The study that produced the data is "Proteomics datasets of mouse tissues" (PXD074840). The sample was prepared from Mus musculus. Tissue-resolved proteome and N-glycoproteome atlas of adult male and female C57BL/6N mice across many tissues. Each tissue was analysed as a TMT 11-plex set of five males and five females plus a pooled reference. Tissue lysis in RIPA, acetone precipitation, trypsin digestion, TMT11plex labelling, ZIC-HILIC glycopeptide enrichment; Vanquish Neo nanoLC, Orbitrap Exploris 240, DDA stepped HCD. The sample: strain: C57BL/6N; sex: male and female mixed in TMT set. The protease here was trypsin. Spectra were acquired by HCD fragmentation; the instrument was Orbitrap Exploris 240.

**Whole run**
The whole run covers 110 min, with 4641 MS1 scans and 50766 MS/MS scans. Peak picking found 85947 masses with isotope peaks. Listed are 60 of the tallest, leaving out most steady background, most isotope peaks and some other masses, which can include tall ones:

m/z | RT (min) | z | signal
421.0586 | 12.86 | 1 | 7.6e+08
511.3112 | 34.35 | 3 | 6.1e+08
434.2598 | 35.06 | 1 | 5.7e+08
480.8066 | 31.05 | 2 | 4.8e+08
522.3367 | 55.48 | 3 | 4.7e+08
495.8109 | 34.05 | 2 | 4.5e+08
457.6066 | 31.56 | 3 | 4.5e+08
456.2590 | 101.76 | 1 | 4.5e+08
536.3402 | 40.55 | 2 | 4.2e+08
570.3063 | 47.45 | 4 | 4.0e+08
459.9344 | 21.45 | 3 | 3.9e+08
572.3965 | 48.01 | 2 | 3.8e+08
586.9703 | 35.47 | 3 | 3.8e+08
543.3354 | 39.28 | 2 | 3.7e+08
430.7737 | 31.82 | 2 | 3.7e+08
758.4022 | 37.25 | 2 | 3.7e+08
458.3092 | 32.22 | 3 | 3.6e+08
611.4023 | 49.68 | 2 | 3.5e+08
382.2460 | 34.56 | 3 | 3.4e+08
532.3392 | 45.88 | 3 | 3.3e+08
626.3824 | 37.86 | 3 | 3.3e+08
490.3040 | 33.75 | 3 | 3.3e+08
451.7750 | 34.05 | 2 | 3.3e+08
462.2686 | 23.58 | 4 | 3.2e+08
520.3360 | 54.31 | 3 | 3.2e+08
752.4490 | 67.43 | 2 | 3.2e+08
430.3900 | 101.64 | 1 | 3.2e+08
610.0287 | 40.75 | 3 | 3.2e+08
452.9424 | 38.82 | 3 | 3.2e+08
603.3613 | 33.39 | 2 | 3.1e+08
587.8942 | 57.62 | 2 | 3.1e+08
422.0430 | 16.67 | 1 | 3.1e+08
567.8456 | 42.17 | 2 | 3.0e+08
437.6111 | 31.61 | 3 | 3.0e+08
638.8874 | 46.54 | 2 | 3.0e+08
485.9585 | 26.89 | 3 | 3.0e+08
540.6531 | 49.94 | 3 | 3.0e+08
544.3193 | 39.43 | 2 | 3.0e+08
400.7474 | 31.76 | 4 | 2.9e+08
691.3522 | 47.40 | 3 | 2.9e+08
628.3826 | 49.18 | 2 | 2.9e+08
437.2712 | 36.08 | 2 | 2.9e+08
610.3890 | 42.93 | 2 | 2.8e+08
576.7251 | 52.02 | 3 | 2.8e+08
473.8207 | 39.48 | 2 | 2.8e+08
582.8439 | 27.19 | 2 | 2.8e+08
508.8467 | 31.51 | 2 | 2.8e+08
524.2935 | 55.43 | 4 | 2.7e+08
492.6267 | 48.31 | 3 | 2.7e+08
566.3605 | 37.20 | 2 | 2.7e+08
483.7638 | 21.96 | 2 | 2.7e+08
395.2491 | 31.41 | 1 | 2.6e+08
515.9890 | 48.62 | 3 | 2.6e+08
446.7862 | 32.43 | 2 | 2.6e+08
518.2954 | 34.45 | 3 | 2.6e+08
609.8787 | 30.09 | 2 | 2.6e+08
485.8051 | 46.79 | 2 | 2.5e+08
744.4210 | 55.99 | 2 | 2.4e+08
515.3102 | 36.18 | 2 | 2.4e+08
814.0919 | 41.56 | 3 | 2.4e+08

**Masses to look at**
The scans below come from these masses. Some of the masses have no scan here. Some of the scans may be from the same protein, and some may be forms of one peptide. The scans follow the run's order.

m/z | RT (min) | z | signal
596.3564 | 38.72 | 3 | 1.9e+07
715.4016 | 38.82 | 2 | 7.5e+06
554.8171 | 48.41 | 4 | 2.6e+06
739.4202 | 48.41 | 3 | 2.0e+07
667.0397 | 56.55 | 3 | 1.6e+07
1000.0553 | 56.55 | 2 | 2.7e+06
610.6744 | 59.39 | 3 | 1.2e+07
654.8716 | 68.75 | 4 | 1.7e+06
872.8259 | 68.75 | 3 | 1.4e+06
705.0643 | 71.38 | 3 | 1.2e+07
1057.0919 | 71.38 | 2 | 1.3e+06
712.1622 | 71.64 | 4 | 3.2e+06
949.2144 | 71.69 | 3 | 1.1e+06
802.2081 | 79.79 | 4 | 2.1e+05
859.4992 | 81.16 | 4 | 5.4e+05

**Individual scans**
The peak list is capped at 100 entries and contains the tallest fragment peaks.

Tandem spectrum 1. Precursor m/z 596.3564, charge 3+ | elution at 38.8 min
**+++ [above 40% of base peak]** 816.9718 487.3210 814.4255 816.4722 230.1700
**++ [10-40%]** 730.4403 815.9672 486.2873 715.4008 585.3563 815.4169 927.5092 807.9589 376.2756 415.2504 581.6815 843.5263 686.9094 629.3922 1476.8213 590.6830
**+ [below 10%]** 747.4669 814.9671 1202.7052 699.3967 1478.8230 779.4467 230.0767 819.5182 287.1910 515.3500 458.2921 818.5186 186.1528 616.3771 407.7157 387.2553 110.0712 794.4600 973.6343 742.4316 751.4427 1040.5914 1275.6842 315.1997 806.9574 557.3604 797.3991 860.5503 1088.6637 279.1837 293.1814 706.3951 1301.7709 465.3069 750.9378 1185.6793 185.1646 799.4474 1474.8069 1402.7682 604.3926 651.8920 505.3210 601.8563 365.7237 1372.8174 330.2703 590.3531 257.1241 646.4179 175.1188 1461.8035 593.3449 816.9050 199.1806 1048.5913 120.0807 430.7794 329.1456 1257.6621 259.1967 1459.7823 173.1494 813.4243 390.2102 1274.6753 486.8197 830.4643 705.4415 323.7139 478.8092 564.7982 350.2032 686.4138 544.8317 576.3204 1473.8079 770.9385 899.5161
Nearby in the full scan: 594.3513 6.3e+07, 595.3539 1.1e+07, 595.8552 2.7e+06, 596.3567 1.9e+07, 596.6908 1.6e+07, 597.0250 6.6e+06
Ions assigned: 376.2756 -> y1 +K[TMT6plex]; 646.4179 -> y3 +NR; 323.7139 -> y3++; 747.4669 -> y4 +T; 860.5503 -> y5 +I; 430.7794 -> y5++; 973.6343 -> y6 +L; 487.3210 -> y6++; 1088.6637 -> y7 +D; 544.8317 -> y7++; 1202.7052 -> y8 +N; 601.8563 -> y8++; 1301.7709 -> y9 +V; 1372.8174 -> y10 +A; 686.9094 -> y10++; 750.9378 -> y11++ +Q; 287.1910 -> b1 +[TMT6plex]-G; 415.2504 -> b2 +Q; 486.2873 -> b3 +A; 585.3563 -> b4 +V; 699.3967 -> b5 +N; 814.4255 -> b6 +D; 927.5092 -> b7 +L; 1040.5914 -> b8 +I; 706.3951 -> b11++ +TNR; 515.3500 -> y2-NH3; 629.3922 -> y3-NH3; 315.1997 -> y3-NH3++; 730.4403 -> y4-NH3; 365.7237 -> y4-NH3++; 843.5263 -> y5-NH3; 478.8092 -> y6-NH3++; 1185.6793 -> y8-NH3; 593.3449 -> y8-NH3++; 742.4316 -> y11-NH3++; 797.3991 -> b6-NH3; 259.1967 -> a1; 387.2553 -> a2; 458.2921 -> a3; 557.3604 -> a4; 899.5161 -> a7; 590.3531 -> p-H2O+++; 590.6830 -> p-NH3+++; 230.0767 -> internal ND; 329.1456 -> internal VND; 230.1700 -> tag ion; 751.4427 -> y11++ isotope
Putative peptide: [TMT6plex]-GQAVNDLITNRK[TMT6plex]
Estimated confidence: very strong, 99%
Protein: Carboxylesterase 1F (Ces1f, Q91WU0)

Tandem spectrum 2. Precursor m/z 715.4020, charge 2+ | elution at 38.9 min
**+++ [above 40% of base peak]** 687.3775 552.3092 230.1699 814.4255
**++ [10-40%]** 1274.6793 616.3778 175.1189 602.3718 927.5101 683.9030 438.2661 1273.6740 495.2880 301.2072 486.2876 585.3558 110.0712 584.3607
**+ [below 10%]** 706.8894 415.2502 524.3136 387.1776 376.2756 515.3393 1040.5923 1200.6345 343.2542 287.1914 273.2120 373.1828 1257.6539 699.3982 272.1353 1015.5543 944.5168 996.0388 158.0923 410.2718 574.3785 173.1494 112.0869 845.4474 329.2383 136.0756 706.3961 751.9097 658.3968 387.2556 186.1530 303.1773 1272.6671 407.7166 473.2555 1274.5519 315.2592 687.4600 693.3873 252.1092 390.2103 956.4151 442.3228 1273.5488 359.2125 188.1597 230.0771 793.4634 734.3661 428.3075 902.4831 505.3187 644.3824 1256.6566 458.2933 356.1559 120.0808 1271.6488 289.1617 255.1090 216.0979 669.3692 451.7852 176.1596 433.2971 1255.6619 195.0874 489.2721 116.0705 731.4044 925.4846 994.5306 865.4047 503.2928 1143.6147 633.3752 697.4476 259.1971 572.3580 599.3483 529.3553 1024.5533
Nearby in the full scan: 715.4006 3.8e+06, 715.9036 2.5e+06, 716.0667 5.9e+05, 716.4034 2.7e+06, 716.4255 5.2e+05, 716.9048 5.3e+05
Against scan 1, the neutral mass is about 357.26 Da lighter. Recurring here: that scan's b1, b2, b3, b4, b5, b6, b7 and b8. Shifted by that mass: that scan's y3 to 289.1617 (y2 here), y4 to 390.2103 (y3 here), y5 to 503.2928 (y4 here), y6 to 616.3778 (y5 here), y7 to 731.4044 (y6 here).
Ions assigned: 175.1189 -> y1 +R; 289.1617 -> y2 +N; 390.2103 -> y3 +T; 503.2928 -> y4 +I; 616.3778 -> y5 +L; 731.4044 -> y6 +D; 845.4474 -> y7 +N; 944.5168 -> y8 +V; 1015.5543 -> y9 +A; 1143.6147 -> y10 +Q; 287.1914 -> b1 +[TMT6plex]-G; 415.2502 -> b2 +Q; 486.2876 -> b3 +A; 585.3558 -> b4 +V; 699.3982 -> b5 +N; 814.4255 -> b6 +D; 927.5101 -> b7 +L; 1040.5923 -> b8 +I; 158.0923 -> y1-NH3; 272.1353 -> y2-NH3; 373.1828 -> y3-NH3; 599.3483 -> y5-NH3; 259.1971 -> a1; 387.2556 -> a2; 458.2933 -> a3; 706.3961 -> p-H2O++; 706.8894 -> p-NH3++; 112.0869 -> imm R-NH3; 230.1699 -> tag ion
Putative peptide: [TMT6plex]-GQAVNDLITNR
Estimated confidence: very strong, 99%
Protein: Carboxylesterase 1F (Ces1f, Q91WU0)

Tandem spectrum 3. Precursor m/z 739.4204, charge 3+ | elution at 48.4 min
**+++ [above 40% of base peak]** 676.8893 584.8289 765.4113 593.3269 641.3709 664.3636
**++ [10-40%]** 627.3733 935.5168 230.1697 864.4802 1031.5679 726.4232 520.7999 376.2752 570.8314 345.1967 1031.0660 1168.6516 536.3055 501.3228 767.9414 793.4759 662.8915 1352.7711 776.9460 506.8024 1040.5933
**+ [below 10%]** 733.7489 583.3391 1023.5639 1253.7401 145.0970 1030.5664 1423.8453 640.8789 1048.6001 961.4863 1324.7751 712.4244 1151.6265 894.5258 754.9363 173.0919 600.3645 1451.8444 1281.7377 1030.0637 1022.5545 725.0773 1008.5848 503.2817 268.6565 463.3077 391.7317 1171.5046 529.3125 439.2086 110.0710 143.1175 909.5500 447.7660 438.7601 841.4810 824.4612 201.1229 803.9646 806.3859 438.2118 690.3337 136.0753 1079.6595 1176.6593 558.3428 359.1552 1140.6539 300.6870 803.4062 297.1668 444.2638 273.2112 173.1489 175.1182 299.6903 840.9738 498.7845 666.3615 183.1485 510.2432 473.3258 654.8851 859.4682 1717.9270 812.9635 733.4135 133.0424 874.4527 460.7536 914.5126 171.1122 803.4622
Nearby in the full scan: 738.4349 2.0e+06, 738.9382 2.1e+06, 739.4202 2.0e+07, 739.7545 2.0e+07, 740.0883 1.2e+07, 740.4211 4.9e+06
Ions assigned: 376.2752 -> y1 +K[TMT6plex]; 536.3055 -> y2 +C[Carbamidomethyl]; 268.6565 -> y2++; 593.3269 -> y3 +G; 297.1668 -> y3++; 664.3636 -> y4 +A; 765.4113 -> y5 +T; 864.4802 -> y6 +V; 935.5168 -> y7 +A; 1048.6001 -> y8 +I; 1176.6593 -> y9 +Q; 345.1967 -> b1 +[TMT6plex]-D; 444.2638 -> b2 +V; 600.3645 -> b3 +R; 300.6870 -> b3++; 1040.5933 -> b7; 520.7999 -> b7++; 1168.6516 -> b8 +Q; 584.8289 -> b8++; 1281.7377 -> b9 +I; 641.3709 -> b9++; 1352.7711 -> b10 +A; 676.8893 -> b10++; 1451.8444 -> b11 +V; 726.4232 -> b11++; 776.9460 -> b12++ +T; 840.9738 -> b14++ +AG; 1031.5679 -> y8-NH3; 583.3391 -> b3-NH3; 793.4759 -> b5-NH3; 894.5258 -> b6-NH3; 447.7660 -> b6-NH3++; 1023.5639 -> b7-NH3; 1151.6265 -> b8-NH3; 767.9414 -> b12-H2O++; 803.4622 -> b13-H2O++; 1140.6539 -> a8; 1253.7401 -> a9; 1324.7751 -> a10; 1423.8453 -> a11; 733.4135 -> p-H2O+++; 733.7489 -> p-NH3+++; 143.1175 -> internal AV-CO; 145.0970 -> internal TA-CO; 171.1122 -> internal AV; 173.0919 -> internal TA; 201.1229 -> internal VT; 359.1552 -> internal TEQ; 133.0424 -> imm C(cam); 230.1697 -> tag ion; 803.9646 -> b13-H2O++ isotope; 841.4810 -> b14++ isotope
Putative peptide: [TMT6plex]-DVRPITEQIAVTAGC[Carbamidomethyl]K[TMT6plex]
Estimated confidence: very strong, 99%
Protein: Carboxylesterase 1F (Ces1f, Q91WU0)
Probable co-eluting peptide: [TMT6plex]-ASLPPSSSAEVSAIQC[Carbamidomethyl]NIR, 3+, precursor 739.39. Ions: 175.1182 -> y1; 501.3228 -> b3; 690.3337 -> y5; 874.4527 -> y7; 961.4863 -> y8

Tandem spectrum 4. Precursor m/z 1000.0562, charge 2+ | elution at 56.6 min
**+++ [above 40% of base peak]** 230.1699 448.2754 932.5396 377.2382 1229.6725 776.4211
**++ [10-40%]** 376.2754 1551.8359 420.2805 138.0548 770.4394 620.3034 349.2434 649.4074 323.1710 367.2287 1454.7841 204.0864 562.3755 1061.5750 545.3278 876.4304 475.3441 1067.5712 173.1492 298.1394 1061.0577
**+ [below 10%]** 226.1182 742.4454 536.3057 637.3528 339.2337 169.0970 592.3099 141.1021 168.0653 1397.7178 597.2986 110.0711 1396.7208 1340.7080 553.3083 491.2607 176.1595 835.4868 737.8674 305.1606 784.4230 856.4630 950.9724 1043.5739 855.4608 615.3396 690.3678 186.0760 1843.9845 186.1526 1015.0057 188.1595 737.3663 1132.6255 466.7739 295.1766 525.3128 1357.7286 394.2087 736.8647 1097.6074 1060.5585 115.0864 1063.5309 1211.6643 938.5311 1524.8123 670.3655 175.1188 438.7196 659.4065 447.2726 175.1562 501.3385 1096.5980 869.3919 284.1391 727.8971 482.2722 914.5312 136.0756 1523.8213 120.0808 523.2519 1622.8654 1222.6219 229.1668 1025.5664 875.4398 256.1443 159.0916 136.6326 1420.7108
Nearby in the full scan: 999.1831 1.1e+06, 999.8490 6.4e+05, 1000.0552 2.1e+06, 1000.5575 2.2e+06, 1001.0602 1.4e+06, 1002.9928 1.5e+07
Ions assigned: 376.2754 -> y1 +K[TMT6plex]; 475.3441 -> y2 +V; 562.3755 -> y3 +S; 649.4074 -> y4 +S; 835.4868 -> y5 +W; 932.5396 -> y6 +P; 1061.5750 -> y7 +E; 1132.6255 -> y8 +A; 1229.6725 -> y9 +P; 615.3396 -> y9++; 1357.7286 -> y10 +Q; 1454.7841 -> y11 +P; 727.8971 -> y11++; 1551.8359 -> y12 +P; 776.4211 -> y12++; 1622.8654 -> y13 +A; 377.2382 -> b1 +[TMT6plex]-F; 448.2754 -> b2 +A; 545.3278 -> b3 +P; 770.4394 -> b5 +PQ; 938.5311 -> b7 +PA; 1067.5712 -> b8 +E; 914.5312 -> y6-H2O; 1043.5739 -> y7-H2O; 1211.6643 -> y9-H2O; 1340.7080 -> y10-NH3; 670.3655 -> y10-H2O++; 1420.7108 -> b11-NH3; 349.2434 -> a1; 420.2805 -> a2; 742.4454 -> a5; 141.1021 -> internal AP-CO; 169.0970 -> internal AP; 226.1182 -> internal PQ; 256.1443 -> internal PW-CO; 284.1391 -> internal PW; 298.1394 -> internal PAE; 323.1710 -> internal PPQ; 394.2087 -> internal APPQ; 491.2607 -> internal PPQPA; 523.2519 -> internal PQPAE; 620.3034 -> internal PPQPAE; 120.0808 -> imm F; 159.0916 -> imm W; 230.1699 -> tag ion
Putative peptide: [TMT6plex]-FAPPQPAEPWSSVK[TMT6plex]
Estimated confidence: very strong, 99%
Protein: Carboxylesterase 1F (Ces1f, Q91WU0) (or a close relative)

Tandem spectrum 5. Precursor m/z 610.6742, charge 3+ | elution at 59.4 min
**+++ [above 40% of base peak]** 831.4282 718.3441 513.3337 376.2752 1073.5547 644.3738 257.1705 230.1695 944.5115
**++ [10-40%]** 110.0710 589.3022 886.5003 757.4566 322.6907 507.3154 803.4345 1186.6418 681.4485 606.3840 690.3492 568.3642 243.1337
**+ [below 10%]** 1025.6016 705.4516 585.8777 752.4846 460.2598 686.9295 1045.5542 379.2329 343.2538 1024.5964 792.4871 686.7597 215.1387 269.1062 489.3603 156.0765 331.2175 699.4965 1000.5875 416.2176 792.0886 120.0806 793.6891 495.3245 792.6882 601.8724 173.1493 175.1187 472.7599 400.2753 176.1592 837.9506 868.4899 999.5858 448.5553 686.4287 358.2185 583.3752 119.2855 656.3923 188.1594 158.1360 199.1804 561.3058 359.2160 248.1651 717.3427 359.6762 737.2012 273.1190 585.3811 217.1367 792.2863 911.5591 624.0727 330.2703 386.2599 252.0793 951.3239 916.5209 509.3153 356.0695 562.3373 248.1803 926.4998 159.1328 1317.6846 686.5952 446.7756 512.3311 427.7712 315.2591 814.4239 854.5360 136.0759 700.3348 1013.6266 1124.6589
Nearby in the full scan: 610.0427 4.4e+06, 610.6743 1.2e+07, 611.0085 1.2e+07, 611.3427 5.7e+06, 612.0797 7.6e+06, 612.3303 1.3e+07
Ions assigned: 376.2752 -> y1 +K[TMT6plex]; 513.3337 -> y2 +H; 257.1705 -> y2++; 644.3738 -> y3 +M; 322.6907 -> y3++; 757.4566 -> y4 +I; 379.2329 -> y4++; 886.5003 -> y5 +E; 999.5858 -> y6 +L; 331.2175 -> b1 +[TMT6plex]-T; 460.2598 -> b2 +E; 589.3022 -> b3 +E; 718.3441 -> b4 +E; 831.4282 -> b5 +L; 944.5115 -> b6 +L; 1073.5547 -> b7 +E; 1186.6418 -> b8 +I; 1317.6846 -> b9 +M; 495.3245 -> y2-H2O; 868.4899 -> y5-H2O; 700.3348 -> b4-H2O; 926.4998 -> b6-H2O; 561.3058 -> a3; 690.3492 -> a4; 803.4345 -> a5; 916.5209 -> a6; 1045.5542 -> a7; 215.1387 -> internal EL-CO; 243.1337 -> internal EL; 269.1062 -> internal MH; 110.0710 -> imm H; 230.1695 -> tag ion
Putative peptide: [TMT6plex]-TEEELLEIMHK[TMT6plex]
Estimated confidence: very strong, 99%
Protein: Carboxylesterase 1F (Ces1f, Q91WU0)
Probable co-eluting peptide: [TMT6plex]-LGPALATGNVVVMK[TMT6plex], 3+, precursor 610.04. Ions: 400.2753 -> b2; 507.3154 -> y2; 568.3642 -> b4; 606.3840 -> y3; 681.4485 -> b5; 705.4516 -> y4; 752.4846 -> b6; 1024.5964 -> b9

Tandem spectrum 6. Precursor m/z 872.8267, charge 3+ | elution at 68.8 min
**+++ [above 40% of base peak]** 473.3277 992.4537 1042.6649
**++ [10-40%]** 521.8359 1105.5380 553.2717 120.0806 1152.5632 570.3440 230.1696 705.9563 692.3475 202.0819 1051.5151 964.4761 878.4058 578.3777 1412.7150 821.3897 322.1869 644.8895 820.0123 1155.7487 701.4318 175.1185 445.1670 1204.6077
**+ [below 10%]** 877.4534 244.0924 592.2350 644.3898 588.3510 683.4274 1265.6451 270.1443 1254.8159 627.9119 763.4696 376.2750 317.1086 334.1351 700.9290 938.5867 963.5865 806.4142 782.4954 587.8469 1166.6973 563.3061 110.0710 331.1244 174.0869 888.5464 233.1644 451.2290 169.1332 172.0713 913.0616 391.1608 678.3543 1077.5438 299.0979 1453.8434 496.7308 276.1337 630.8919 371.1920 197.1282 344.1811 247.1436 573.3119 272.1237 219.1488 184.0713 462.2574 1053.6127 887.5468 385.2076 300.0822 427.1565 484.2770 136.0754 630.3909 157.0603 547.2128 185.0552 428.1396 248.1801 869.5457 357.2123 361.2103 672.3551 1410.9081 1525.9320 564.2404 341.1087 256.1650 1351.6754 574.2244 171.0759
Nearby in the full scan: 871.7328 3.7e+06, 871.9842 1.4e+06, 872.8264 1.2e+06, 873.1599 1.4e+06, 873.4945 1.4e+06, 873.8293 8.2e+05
Ions assigned: 376.2750 -> y1 +K[TMT6plex]; 473.3277 -> y2 +P; 588.3510 -> y3 +D; 1042.6649 -> y5 +PK[TMT6plex]; 521.8359 -> y5++; 1155.7487 -> y6 +L; 578.3777 -> y6++; 1254.8159 -> y7 +V; 627.9119 -> y7++; 1410.9081 -> y9 +GV; 705.9563 -> y9++; 1525.9320 -> y10 +D; 763.4696 -> y10++; 820.0123 -> y11++ +L; 869.5457 -> y12++ +V; 913.0616 -> y13++ +S; 963.5865 -> y14++ +T; 202.0819 -> b2 +NS; 317.1086 -> b3 +D; 445.1670 -> b4 +Q; 592.2350 -> b5 +F; 570.3440 -> y3-H2O; 184.0713 -> b2-H2O; 185.0552 -> b2-NH3; 299.0979 -> b3-H2O; 300.0822 -> b3-NH3; 427.1565 -> b4-H2O; 428.1396 -> b4-NH3; 574.2244 -> b5-H2O; 174.0869 -> a2; 564.2404 -> a5; 219.1488 -> internal FV-CO; 244.0924 -> internal DQ; 247.1436 -> internal FV; 256.1650 -> internal GVV; 272.1237 -> internal DGV; 276.1337 -> internal QF; 331.1244 -> internal SDQ; 371.1920 -> internal DGVV; 385.2076 -> internal VLDG; 391.1608 -> internal DQF; 683.4274 -> internal LPK[TMT6plex]D; 120.0806 -> imm F; 230.1696 -> tag ion
Putative peptide: NSDQFVTSVLDGVVLPK[TMT6plex]DPK[TMT6plex]
Estimated confidence: very strong, 99%
Protein: Carboxylesterase 1F (Ces1f, Q91WU0)

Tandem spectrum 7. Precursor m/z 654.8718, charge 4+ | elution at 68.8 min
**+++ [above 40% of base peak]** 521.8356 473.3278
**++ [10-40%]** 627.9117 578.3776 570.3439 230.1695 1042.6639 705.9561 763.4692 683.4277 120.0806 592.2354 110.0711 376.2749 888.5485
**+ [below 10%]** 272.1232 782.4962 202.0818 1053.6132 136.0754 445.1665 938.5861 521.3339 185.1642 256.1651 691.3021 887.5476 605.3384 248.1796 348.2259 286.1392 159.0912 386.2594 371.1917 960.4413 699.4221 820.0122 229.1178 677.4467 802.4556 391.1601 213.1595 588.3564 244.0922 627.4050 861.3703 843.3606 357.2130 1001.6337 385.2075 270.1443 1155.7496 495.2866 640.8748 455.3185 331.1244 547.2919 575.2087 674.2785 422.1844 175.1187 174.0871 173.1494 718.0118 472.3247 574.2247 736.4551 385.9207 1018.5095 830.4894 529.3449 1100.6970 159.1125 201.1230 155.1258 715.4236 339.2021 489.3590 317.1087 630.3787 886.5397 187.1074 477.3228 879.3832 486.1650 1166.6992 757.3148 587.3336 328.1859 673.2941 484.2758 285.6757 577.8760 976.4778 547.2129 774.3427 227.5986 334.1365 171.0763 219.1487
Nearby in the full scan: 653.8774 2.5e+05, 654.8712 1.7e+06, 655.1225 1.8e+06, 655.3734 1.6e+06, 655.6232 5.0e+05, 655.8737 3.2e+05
The same neutral mass as scan 6, in a different charge state and at about the same time. The peaks in common include scan 6's y5, y5++, y6, y6++, y7++, y9++, y10++ and y11++.
Ions assigned: 376.2749 -> y1 +K[TMT6plex]; 473.3278 -> y2 +P; 588.3564 -> y3 +D; 1042.6639 -> y5 +PK[TMT6plex]; 521.8356 -> y5++; 348.2259 -> y5+++; 1155.7496 -> y6 +L; 578.3776 -> y6++; 385.9207 -> y6+++; 627.9117 -> y7++ +V; 677.4467 -> y8++ +V; 705.9561 -> y9++ +G; 763.4692 -> y10++ +D; 820.0122 -> y11++ +L; 202.0818 -> b2 +NS; 317.1087 -> b3 +D; 445.1665 -> b4 +Q; 592.2354 -> b5 +F; 691.3021 -> b6 +V; 879.3832 -> b8 +TS; 455.3185 -> y2-H2O; 570.3439 -> y3-H2O; 285.6757 -> y3-H2O++; 574.2247 -> b5-H2O; 575.2087 -> b5-NH3; 673.2941 -> b6-H2O; 674.2785 -> b6-NH3; 774.3427 -> b7-H2O; 861.3703 -> b8-H2O; 960.4413 -> b9-H2O; 174.0871 -> a2; 159.1125 -> internal SV-CO; 185.1642 -> internal VL-CO; 187.1074 -> internal SV; 201.1230 -> internal VT; 213.1595 -> internal VL; 229.1178 -> internal LD; 244.0922 -> internal DQ; 256.1651 -> internal GVV; 272.1232 -> internal DGV; 286.1392 -> internal LDG; 328.1859 -> internal VLD; 331.1244 -> internal SDQ; 371.1917 -> internal DGVV; 385.2075 -> internal VLDG; 391.1601 -> internal DQF; 683.4277 -> internal LPK[TMT6plex]D; 120.0806 -> imm F; 230.1695 -> tag ion
Putative peptide: NSDQFVTSVLDGVVLPK[TMT6plex]DPK[TMT6plex]
Estimated confidence: very strong, 99%
Protein: Carboxylesterase 1F (Ces1f, Q91WU0)

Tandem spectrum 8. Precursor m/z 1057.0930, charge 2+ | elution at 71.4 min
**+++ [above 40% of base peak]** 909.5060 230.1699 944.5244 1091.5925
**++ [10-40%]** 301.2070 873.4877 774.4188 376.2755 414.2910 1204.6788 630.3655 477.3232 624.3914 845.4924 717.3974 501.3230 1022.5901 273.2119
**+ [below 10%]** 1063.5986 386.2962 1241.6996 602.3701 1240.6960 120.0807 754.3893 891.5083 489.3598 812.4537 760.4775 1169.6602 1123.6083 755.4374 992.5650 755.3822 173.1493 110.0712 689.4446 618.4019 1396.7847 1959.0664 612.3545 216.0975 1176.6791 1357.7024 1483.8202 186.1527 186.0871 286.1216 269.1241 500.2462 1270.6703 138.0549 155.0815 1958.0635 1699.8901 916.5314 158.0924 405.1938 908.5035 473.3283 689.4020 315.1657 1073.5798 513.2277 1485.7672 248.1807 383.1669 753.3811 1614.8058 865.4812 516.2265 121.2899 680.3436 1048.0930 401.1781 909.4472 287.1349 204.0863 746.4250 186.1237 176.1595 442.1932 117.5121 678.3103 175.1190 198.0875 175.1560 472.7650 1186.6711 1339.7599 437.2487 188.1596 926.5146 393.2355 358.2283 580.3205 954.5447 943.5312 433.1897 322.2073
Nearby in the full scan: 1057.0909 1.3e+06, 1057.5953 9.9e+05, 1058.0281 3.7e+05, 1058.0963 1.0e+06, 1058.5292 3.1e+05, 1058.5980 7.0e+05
Ions assigned: 376.2755 -> y1 +K[TMT6plex]; 477.3232 -> y2 +T; 624.3914 -> y3 +F; 755.4374 -> y4 +M; 812.4537 -> y5 +G; 909.5060 -> y6 +P; 1022.5901 -> y7 +I; 1169.6602 -> y8 +F; 1240.6960 -> y9 +A; 1339.7599 -> y10 +V; 1396.7847 -> y11 +G; 1483.8202 -> y12 +S; 1699.8901 -> y14 +SE; 301.2070 -> b1 +[TMT6plex]-A; 414.2910 -> b2 +I; 501.3230 -> b3 +S; 630.3655 -> b4 +E; 717.3974 -> b5 +S; 774.4188 -> b6 +G; 873.4877 -> b7 +V; 944.5244 -> b8 +A; 1091.5925 -> b9 +F; 1204.6788 -> b10 +I; 612.3545 -> b4-H2O; 926.5146 -> b8-H2O; 1073.5798 -> b9-H2O; 1186.6711 -> b10-H2O; 273.2119 -> a1; 386.2962 -> a2; 473.3283 -> a3; 602.3701 -> a4; 689.4020 -> a5; 746.4250 -> a6; 845.4924 -> a7; 916.5314 -> a8; 1063.5986 -> a9; 1176.6791 -> a10; 1048.0930 -> p-H2O++; 155.0815 -> internal PG; 286.1216 -> internal PGM; 315.1657 -> internal SGVA; 433.1897 -> internal PGMF; 120.0807 -> imm F; 230.1699 -> tag ion; 1241.6996 -> y9 isotope
Putative peptide: [TMT6plex]-AISESGVAFIPGMFTK[TMT6plex]
Estimated confidence: very strong, 99%
Protein: Carboxylesterase 1F (Ces1f, Q91WU0)

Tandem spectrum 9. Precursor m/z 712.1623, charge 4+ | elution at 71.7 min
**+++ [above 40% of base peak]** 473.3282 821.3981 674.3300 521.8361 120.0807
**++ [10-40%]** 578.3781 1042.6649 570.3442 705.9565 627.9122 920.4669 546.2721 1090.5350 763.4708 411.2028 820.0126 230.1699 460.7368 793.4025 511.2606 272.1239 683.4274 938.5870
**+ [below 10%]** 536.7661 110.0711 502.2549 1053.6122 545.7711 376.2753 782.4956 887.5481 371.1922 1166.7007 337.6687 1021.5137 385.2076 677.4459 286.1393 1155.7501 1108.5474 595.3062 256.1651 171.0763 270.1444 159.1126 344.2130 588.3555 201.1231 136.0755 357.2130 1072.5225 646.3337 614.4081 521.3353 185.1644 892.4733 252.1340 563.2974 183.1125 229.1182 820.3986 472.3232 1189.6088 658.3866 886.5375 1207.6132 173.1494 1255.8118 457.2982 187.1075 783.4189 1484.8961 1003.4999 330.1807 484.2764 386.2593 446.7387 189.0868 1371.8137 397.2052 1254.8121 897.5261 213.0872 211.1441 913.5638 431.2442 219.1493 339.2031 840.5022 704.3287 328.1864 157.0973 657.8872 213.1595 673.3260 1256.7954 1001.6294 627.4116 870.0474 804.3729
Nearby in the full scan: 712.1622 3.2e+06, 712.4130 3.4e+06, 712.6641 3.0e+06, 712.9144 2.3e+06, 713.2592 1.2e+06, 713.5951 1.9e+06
Compared with scan 6, this peptide measures about 229.16 Da heavier. Shared peaks include that scan's y5++, y6, y6++, y7, y7++, y9++, y10++ and y11++. Shifted by that mass: that scan's b2 to 431.2442, b3 to 546.2721, b4 to 674.3300, b5 to 821.3981.
Ions assigned: 376.2753 -> y1 +K[TMT6plex]; 473.3282 -> y2 +P; 588.3555 -> y3 +D; 1042.6649 -> y5 +PK[TMT6plex]; 521.8361 -> y5++; 1155.7501 -> y6 +L; 578.3781 -> y6++; 1254.8121 -> y7 +V; 627.9122 -> y7++; 677.4459 -> y8++ +V; 705.9565 -> y9++ +G; 763.4708 -> y10++ +D; 820.0126 -> y11++ +L; 344.2130 -> b1 +[TMT6plex]-N; 431.2442 -> b2 +S; 546.2721 -> b3 +D; 674.3300 -> b4 +Q; 821.3981 -> b5 +F; 920.4669 -> b6 +V; 1021.5137 -> b7 +T; 1108.5474 -> b8 +S; 1207.6132 -> b9 +V; 570.3442 -> y3-H2O; 804.3729 -> b5-NH3; 1003.4999 -> b7-H2O; 1090.5350 -> b8-H2O; 1189.6088 -> b9-H2O; 646.3337 -> a4; 793.4025 -> a5; 892.4733 -> a6; 157.0973 -> internal GV; 159.1126 -> internal SV-CO; 171.0763 -> internal TS-H2O; 183.1125 -> internal VT-H2O; 185.1644 -> internal VL-CO; 187.1075 -> internal SV; 189.0868 -> internal TS; 201.1231 -> internal VT; 211.1441 -> internal LP; 213.0872 -> internal DP; 213.1595 -> internal VL; 229.1182 -> internal LD; 256.1651 -> internal GVV; 272.1239 -> internal DGV; 286.1393 -> internal LDG; 328.1864 -> internal VLD; 371.1922 -> internal DGVV; 385.2076 -> internal VLDG; 683.4274 -> internal LPK[TMT6plex]D; 120.0807 -> imm F; 230.1699 -> tag ion; 1255.8118 -> y7 isotope
Putative peptide: [TMT6plex]-NSDQFVTSVLDGVVLPK[TMT6plex]DPK[TMT6plex]
Estimated confidence: very strong, 99%
Protein: Carboxylesterase 1F (Ces1f, Q91WU0)

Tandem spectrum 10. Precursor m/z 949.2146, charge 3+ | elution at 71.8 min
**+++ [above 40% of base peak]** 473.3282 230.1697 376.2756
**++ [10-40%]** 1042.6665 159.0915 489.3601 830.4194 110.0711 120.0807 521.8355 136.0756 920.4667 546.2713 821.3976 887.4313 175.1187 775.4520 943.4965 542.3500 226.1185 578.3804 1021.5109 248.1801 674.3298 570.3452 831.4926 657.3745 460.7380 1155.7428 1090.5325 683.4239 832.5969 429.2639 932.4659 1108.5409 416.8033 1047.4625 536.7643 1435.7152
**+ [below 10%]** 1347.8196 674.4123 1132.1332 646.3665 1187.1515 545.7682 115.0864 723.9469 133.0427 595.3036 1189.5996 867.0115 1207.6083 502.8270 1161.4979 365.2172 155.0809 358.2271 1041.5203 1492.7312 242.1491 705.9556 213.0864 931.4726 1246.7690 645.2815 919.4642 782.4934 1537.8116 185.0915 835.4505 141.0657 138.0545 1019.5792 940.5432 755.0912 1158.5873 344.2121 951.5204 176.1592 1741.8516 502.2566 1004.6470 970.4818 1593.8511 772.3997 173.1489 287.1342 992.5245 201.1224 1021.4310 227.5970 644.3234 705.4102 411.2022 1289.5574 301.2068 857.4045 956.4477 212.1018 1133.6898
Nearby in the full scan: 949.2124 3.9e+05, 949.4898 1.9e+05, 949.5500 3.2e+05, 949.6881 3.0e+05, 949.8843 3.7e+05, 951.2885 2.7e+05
The same neutral mass as scan 9, at another charge and at about the same time. Shared peaks include that scan's b9, y1, y2, y5, y5++, y6, y6++ and y9++.
Ions assigned: 376.2756 -> y1 +K[TMT6plex]; 473.3282 -> y2 +P; 1042.6665 -> y5 +PK[TMT6plex]D; 521.8355 -> y5++; 1155.7428 -> y6 +L; 578.3804 -> y6++; 705.9556 -> y9++ +GVV; 344.2121 -> b1 +[TMT6plex]-N; 546.2713 -> b3 +SD; 674.3298 -> b4 +Q; 821.3976 -> b5 +F; 920.4667 -> b6 +V; 1021.5109 -> b7 +T; 1108.5409 -> b8 +S; 1207.6083 -> b9 +V; 1435.7152 -> b11 +LD; 1492.7312 -> b12 +G; 1187.1515 -> b18++; 570.3452 -> y3-H2O; 1090.5325 -> b8-H2O; 1189.5996 -> b9-H2O; 683.4239 -> internal LPK[TMT6plex]D; 120.0807 -> imm F; 230.1697 -> tag ion
Putative peptide: [TMT6plex]-NSDQFVTSVLDGVVLPK[TMT6plex]DPK[TMT6plex]
Estimated confidence: very strong, 99%
Protein: Carboxylesterase 1F (Ces1f, Q91WU0)

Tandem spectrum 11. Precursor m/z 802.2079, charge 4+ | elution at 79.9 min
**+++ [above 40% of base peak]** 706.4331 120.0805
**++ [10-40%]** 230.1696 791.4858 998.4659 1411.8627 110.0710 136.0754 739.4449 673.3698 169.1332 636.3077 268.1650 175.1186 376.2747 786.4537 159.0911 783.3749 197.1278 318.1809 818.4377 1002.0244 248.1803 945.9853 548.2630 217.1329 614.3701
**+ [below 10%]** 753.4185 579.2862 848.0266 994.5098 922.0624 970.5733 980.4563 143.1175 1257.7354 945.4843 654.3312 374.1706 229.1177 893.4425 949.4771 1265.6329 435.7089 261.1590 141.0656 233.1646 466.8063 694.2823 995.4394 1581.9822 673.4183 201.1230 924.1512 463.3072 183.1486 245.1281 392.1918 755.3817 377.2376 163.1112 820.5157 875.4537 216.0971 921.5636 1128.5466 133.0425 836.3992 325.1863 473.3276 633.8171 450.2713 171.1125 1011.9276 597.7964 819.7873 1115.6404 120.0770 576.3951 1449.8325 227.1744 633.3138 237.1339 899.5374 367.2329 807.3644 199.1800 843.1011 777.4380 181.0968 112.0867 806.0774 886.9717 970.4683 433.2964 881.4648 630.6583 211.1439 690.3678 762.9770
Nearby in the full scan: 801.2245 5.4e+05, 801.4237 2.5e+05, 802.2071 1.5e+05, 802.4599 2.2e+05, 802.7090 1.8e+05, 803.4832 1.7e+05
Ions assigned: 175.1186 -> y1 +R; 739.4449 -> y7; 1411.8627 -> y11; 706.4331 -> y11++; 762.9770 -> y12++ +I; 791.4858 -> y13++ +G; 848.0266 -> y14++ +L; 921.5636 -> y15++ +F; 237.1339 -> b2 +HV; 579.2862 -> b5 +NVE; 636.3077 -> b6 +G; 783.3749 -> b7 +F; 392.1918 -> b7++; 435.7089 -> b8++ +S; 998.4659 -> b9 +Q; 548.2630 -> b10++ +P; 597.7964 -> b11++ +V; 1265.6329 -> b12 +A; 633.3138 -> b12++; 980.4563 -> b9-H2O; 755.3817 -> a7; 970.4683 -> a9; 143.1175 -> internal VA-CO; 169.1332 -> internal PV-CO; 171.1125 -> internal VA; 183.1486 -> internal IP-CO; 197.1278 -> internal PV; 201.1230 -> internal SL; 211.1439 -> internal IP; 216.0971 -> internal SQ; 217.1329 -> internal PF-CO; 229.1177 -> internal VE; 233.1646 -> internal FL-CO; 245.1281 -> internal PF; 261.1590 -> internal FL; 268.1650 -> internal PVA; 318.1809 -> internal AVF; 325.1863 -> internal QPV; 367.2329 -> internal PVAV; 673.4183 -> internal PFAK[TMT6plex]; 110.0710 -> imm H; 112.0867 -> imm R-NH3; 120.0805 -> imm F; 230.1696 -> tag ion; 633.8171 -> b12++ isotope; 922.0624 -> y15++ isotope
Putative peptide: HVNVEGFSQPVAVFLGIPFAK[TMT6plex]PPLGSLR
Estimated confidence: very strong, 99%
Protein: Carboxylesterase 1F (Ces1f, Q91WU0)

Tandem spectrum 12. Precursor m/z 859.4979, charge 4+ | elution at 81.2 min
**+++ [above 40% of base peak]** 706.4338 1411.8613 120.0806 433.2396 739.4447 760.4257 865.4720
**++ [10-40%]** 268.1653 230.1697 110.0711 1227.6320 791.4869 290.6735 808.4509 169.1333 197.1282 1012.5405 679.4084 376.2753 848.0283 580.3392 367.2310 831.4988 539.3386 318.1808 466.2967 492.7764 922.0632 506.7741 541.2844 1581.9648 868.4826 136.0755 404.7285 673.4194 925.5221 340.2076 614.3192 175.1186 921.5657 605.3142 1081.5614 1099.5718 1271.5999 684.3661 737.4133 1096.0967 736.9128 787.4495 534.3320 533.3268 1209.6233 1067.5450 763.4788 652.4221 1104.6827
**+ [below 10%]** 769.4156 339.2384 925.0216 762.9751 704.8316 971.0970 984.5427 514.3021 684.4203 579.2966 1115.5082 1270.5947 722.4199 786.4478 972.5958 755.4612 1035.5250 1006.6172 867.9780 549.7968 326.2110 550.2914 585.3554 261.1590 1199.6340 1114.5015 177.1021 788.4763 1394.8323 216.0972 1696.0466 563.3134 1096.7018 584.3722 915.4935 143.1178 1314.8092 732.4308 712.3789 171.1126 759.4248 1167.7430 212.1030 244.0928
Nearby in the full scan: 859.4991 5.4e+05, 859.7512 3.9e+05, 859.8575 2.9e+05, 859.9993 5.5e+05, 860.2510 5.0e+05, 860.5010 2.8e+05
Compared with scan 11, this peptide measures about 229.16 Da heavier. Shared peaks include scan 11's y1, y7, y11, y11++, y12++, y13++, y14++ and y15++. Shifted by that mass, divided by the ion's charge: that scan's b2 to 466.2967, b5 to 808.4509, b6 to 865.4720, b7 to 1012.5405, b7++ to 506.7741.
Ions assigned: 175.1186 -> y1 +R; 739.4447 -> y7; 1096.7018 -> y8 +K[TMT6plex]; 1167.7430 -> y9 +A; 584.3722 -> y9++; 1314.8092 -> y10 +F; 1411.8613 -> y11 +P; 706.4338 -> y11++; 762.9751 -> y12++ +I; 1581.9648 -> y13 +G; 791.4869 -> y13++; 848.0283 -> y14++ +L; 921.5657 -> y15++ +F; 971.0970 -> y16++ +V; 1006.6172 -> y17++ +A; 1104.6827 -> y19++ +PV; 367.2310 -> b1 +[TMT6plex]-H; 466.2967 -> b2 +V; 580.3392 -> b3 +N; 290.6735 -> b3++; 679.4084 -> b4 +V; 340.2076 -> b4++; 808.4509 -> b5 +E; 404.7285 -> b5++; 865.4720 -> b6 +G; 433.2396 -> b6++; 1012.5405 -> b7 +F; 506.7741 -> b7++; 1099.5718 -> b8 +S; 550.2914 -> b8++; 1227.6320 -> b9 +Q; 614.3192 -> b9++; 712.3789 -> b11++ +PV; 722.4199 -> y7-NH3; 1394.8323 -> y11-NH3; 563.3134 -> b3-NH3; 1081.5614 -> b8-H2O; 541.2844 -> b8-H2O++; 1209.6233 -> b9-H2O; 605.3142 -> b9-H2O++; 984.5427 -> a7; 1199.6340 -> a9; 143.1178 -> internal VA-CO; 169.1333 -> internal PV-CO; 171.1126 -> internal VA; 197.1282 -> internal PV; 216.0972 -> internal SQ; 261.1590 -> internal FL; 268.1653 -> internal PVA; 318.1808 -> internal AVF; 514.3021 -> internal PVAVF; 673.4194 -> internal PFAK[TMT6plex]; 110.0711 -> imm H; 120.0806 -> imm F; 230.1697 -> tag ion; 763.4788 -> y12++ isotope; 922.0632 -> y15++ isotope
Putative peptide: [TMT6plex]-HVNVEGFSQPVAVFLGIPFAK[TMT6plex]PPLGSLR
Estimated confidence: very strong, 99%
Protein: Carboxylesterase 1F (Ces1f, Q91WU0)

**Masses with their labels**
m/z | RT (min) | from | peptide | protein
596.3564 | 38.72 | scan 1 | [TMT6plex]-GQAVNDLITNRK[TMT6plex] | Ces1f
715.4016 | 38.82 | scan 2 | [TMT6plex]-GQAVNDLITNR | Ces1f
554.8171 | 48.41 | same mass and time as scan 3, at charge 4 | [TMT6plex]-DVRPITEQIAVTAGC[Carbamidomethyl]K[TMT6plex] | Ces1f
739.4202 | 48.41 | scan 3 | [TMT6plex]-DVRPITEQIAVTAGC[Carbamidomethyl]K[TMT6plex] | Ces1f
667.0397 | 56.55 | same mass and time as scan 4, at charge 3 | [TMT6plex]-FAPPQPAEPWSSVK[TMT6plex] | Ces1f (or a close relative)
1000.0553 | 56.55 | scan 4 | [TMT6plex]-FAPPQPAEPWSSVK[TMT6plex] | Ces1f (or a close relative)
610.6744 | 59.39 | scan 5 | [TMT6plex]-TEEELLEIMHK[TMT6plex] | Ces1f
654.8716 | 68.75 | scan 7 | NSDQFVTSVLDGVVLPK[TMT6plex]DPK[TMT6plex] | Ces1f
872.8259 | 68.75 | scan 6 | NSDQFVTSVLDGVVLPK[TMT6plex]DPK[TMT6plex] | Ces1f
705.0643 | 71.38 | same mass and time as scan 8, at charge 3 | [TMT6plex]-AISESGVAFIPGMFTK[TMT6plex] | Ces1f
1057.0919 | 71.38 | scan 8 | [TMT6plex]-AISESGVAFIPGMFTK[TMT6plex] | Ces1f
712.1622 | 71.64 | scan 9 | [TMT6plex]-NSDQFVTSVLDGVVLPK[TMT6plex]DPK[TMT6plex] | Ces1f
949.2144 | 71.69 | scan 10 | [TMT6plex]-NSDQFVTSVLDGVVLPK[TMT6plex]DPK[TMT6plex] | Ces1f
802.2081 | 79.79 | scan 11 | HVNVEGFSQPVAVFLGIPFAK[TMT6plex]PPLGSLR | Ces1f
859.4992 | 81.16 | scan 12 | [TMT6plex]-HVNVEGFSQPVAVFLGIPFAK[TMT6plex]PPLGSLR | Ces1f

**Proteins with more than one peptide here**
- Scans 1, 2, 3, 4, 5, 6, 7, 8, 9, 10, 11 and 12: 8 peptides of Carboxylesterase 1F (Ces1f, Q91WU0). These scans cover residues 37-78, 94-105, 243-274, 289-299 and 313-332 of its 561 residues. 1 of the peptides could also come from a close relative.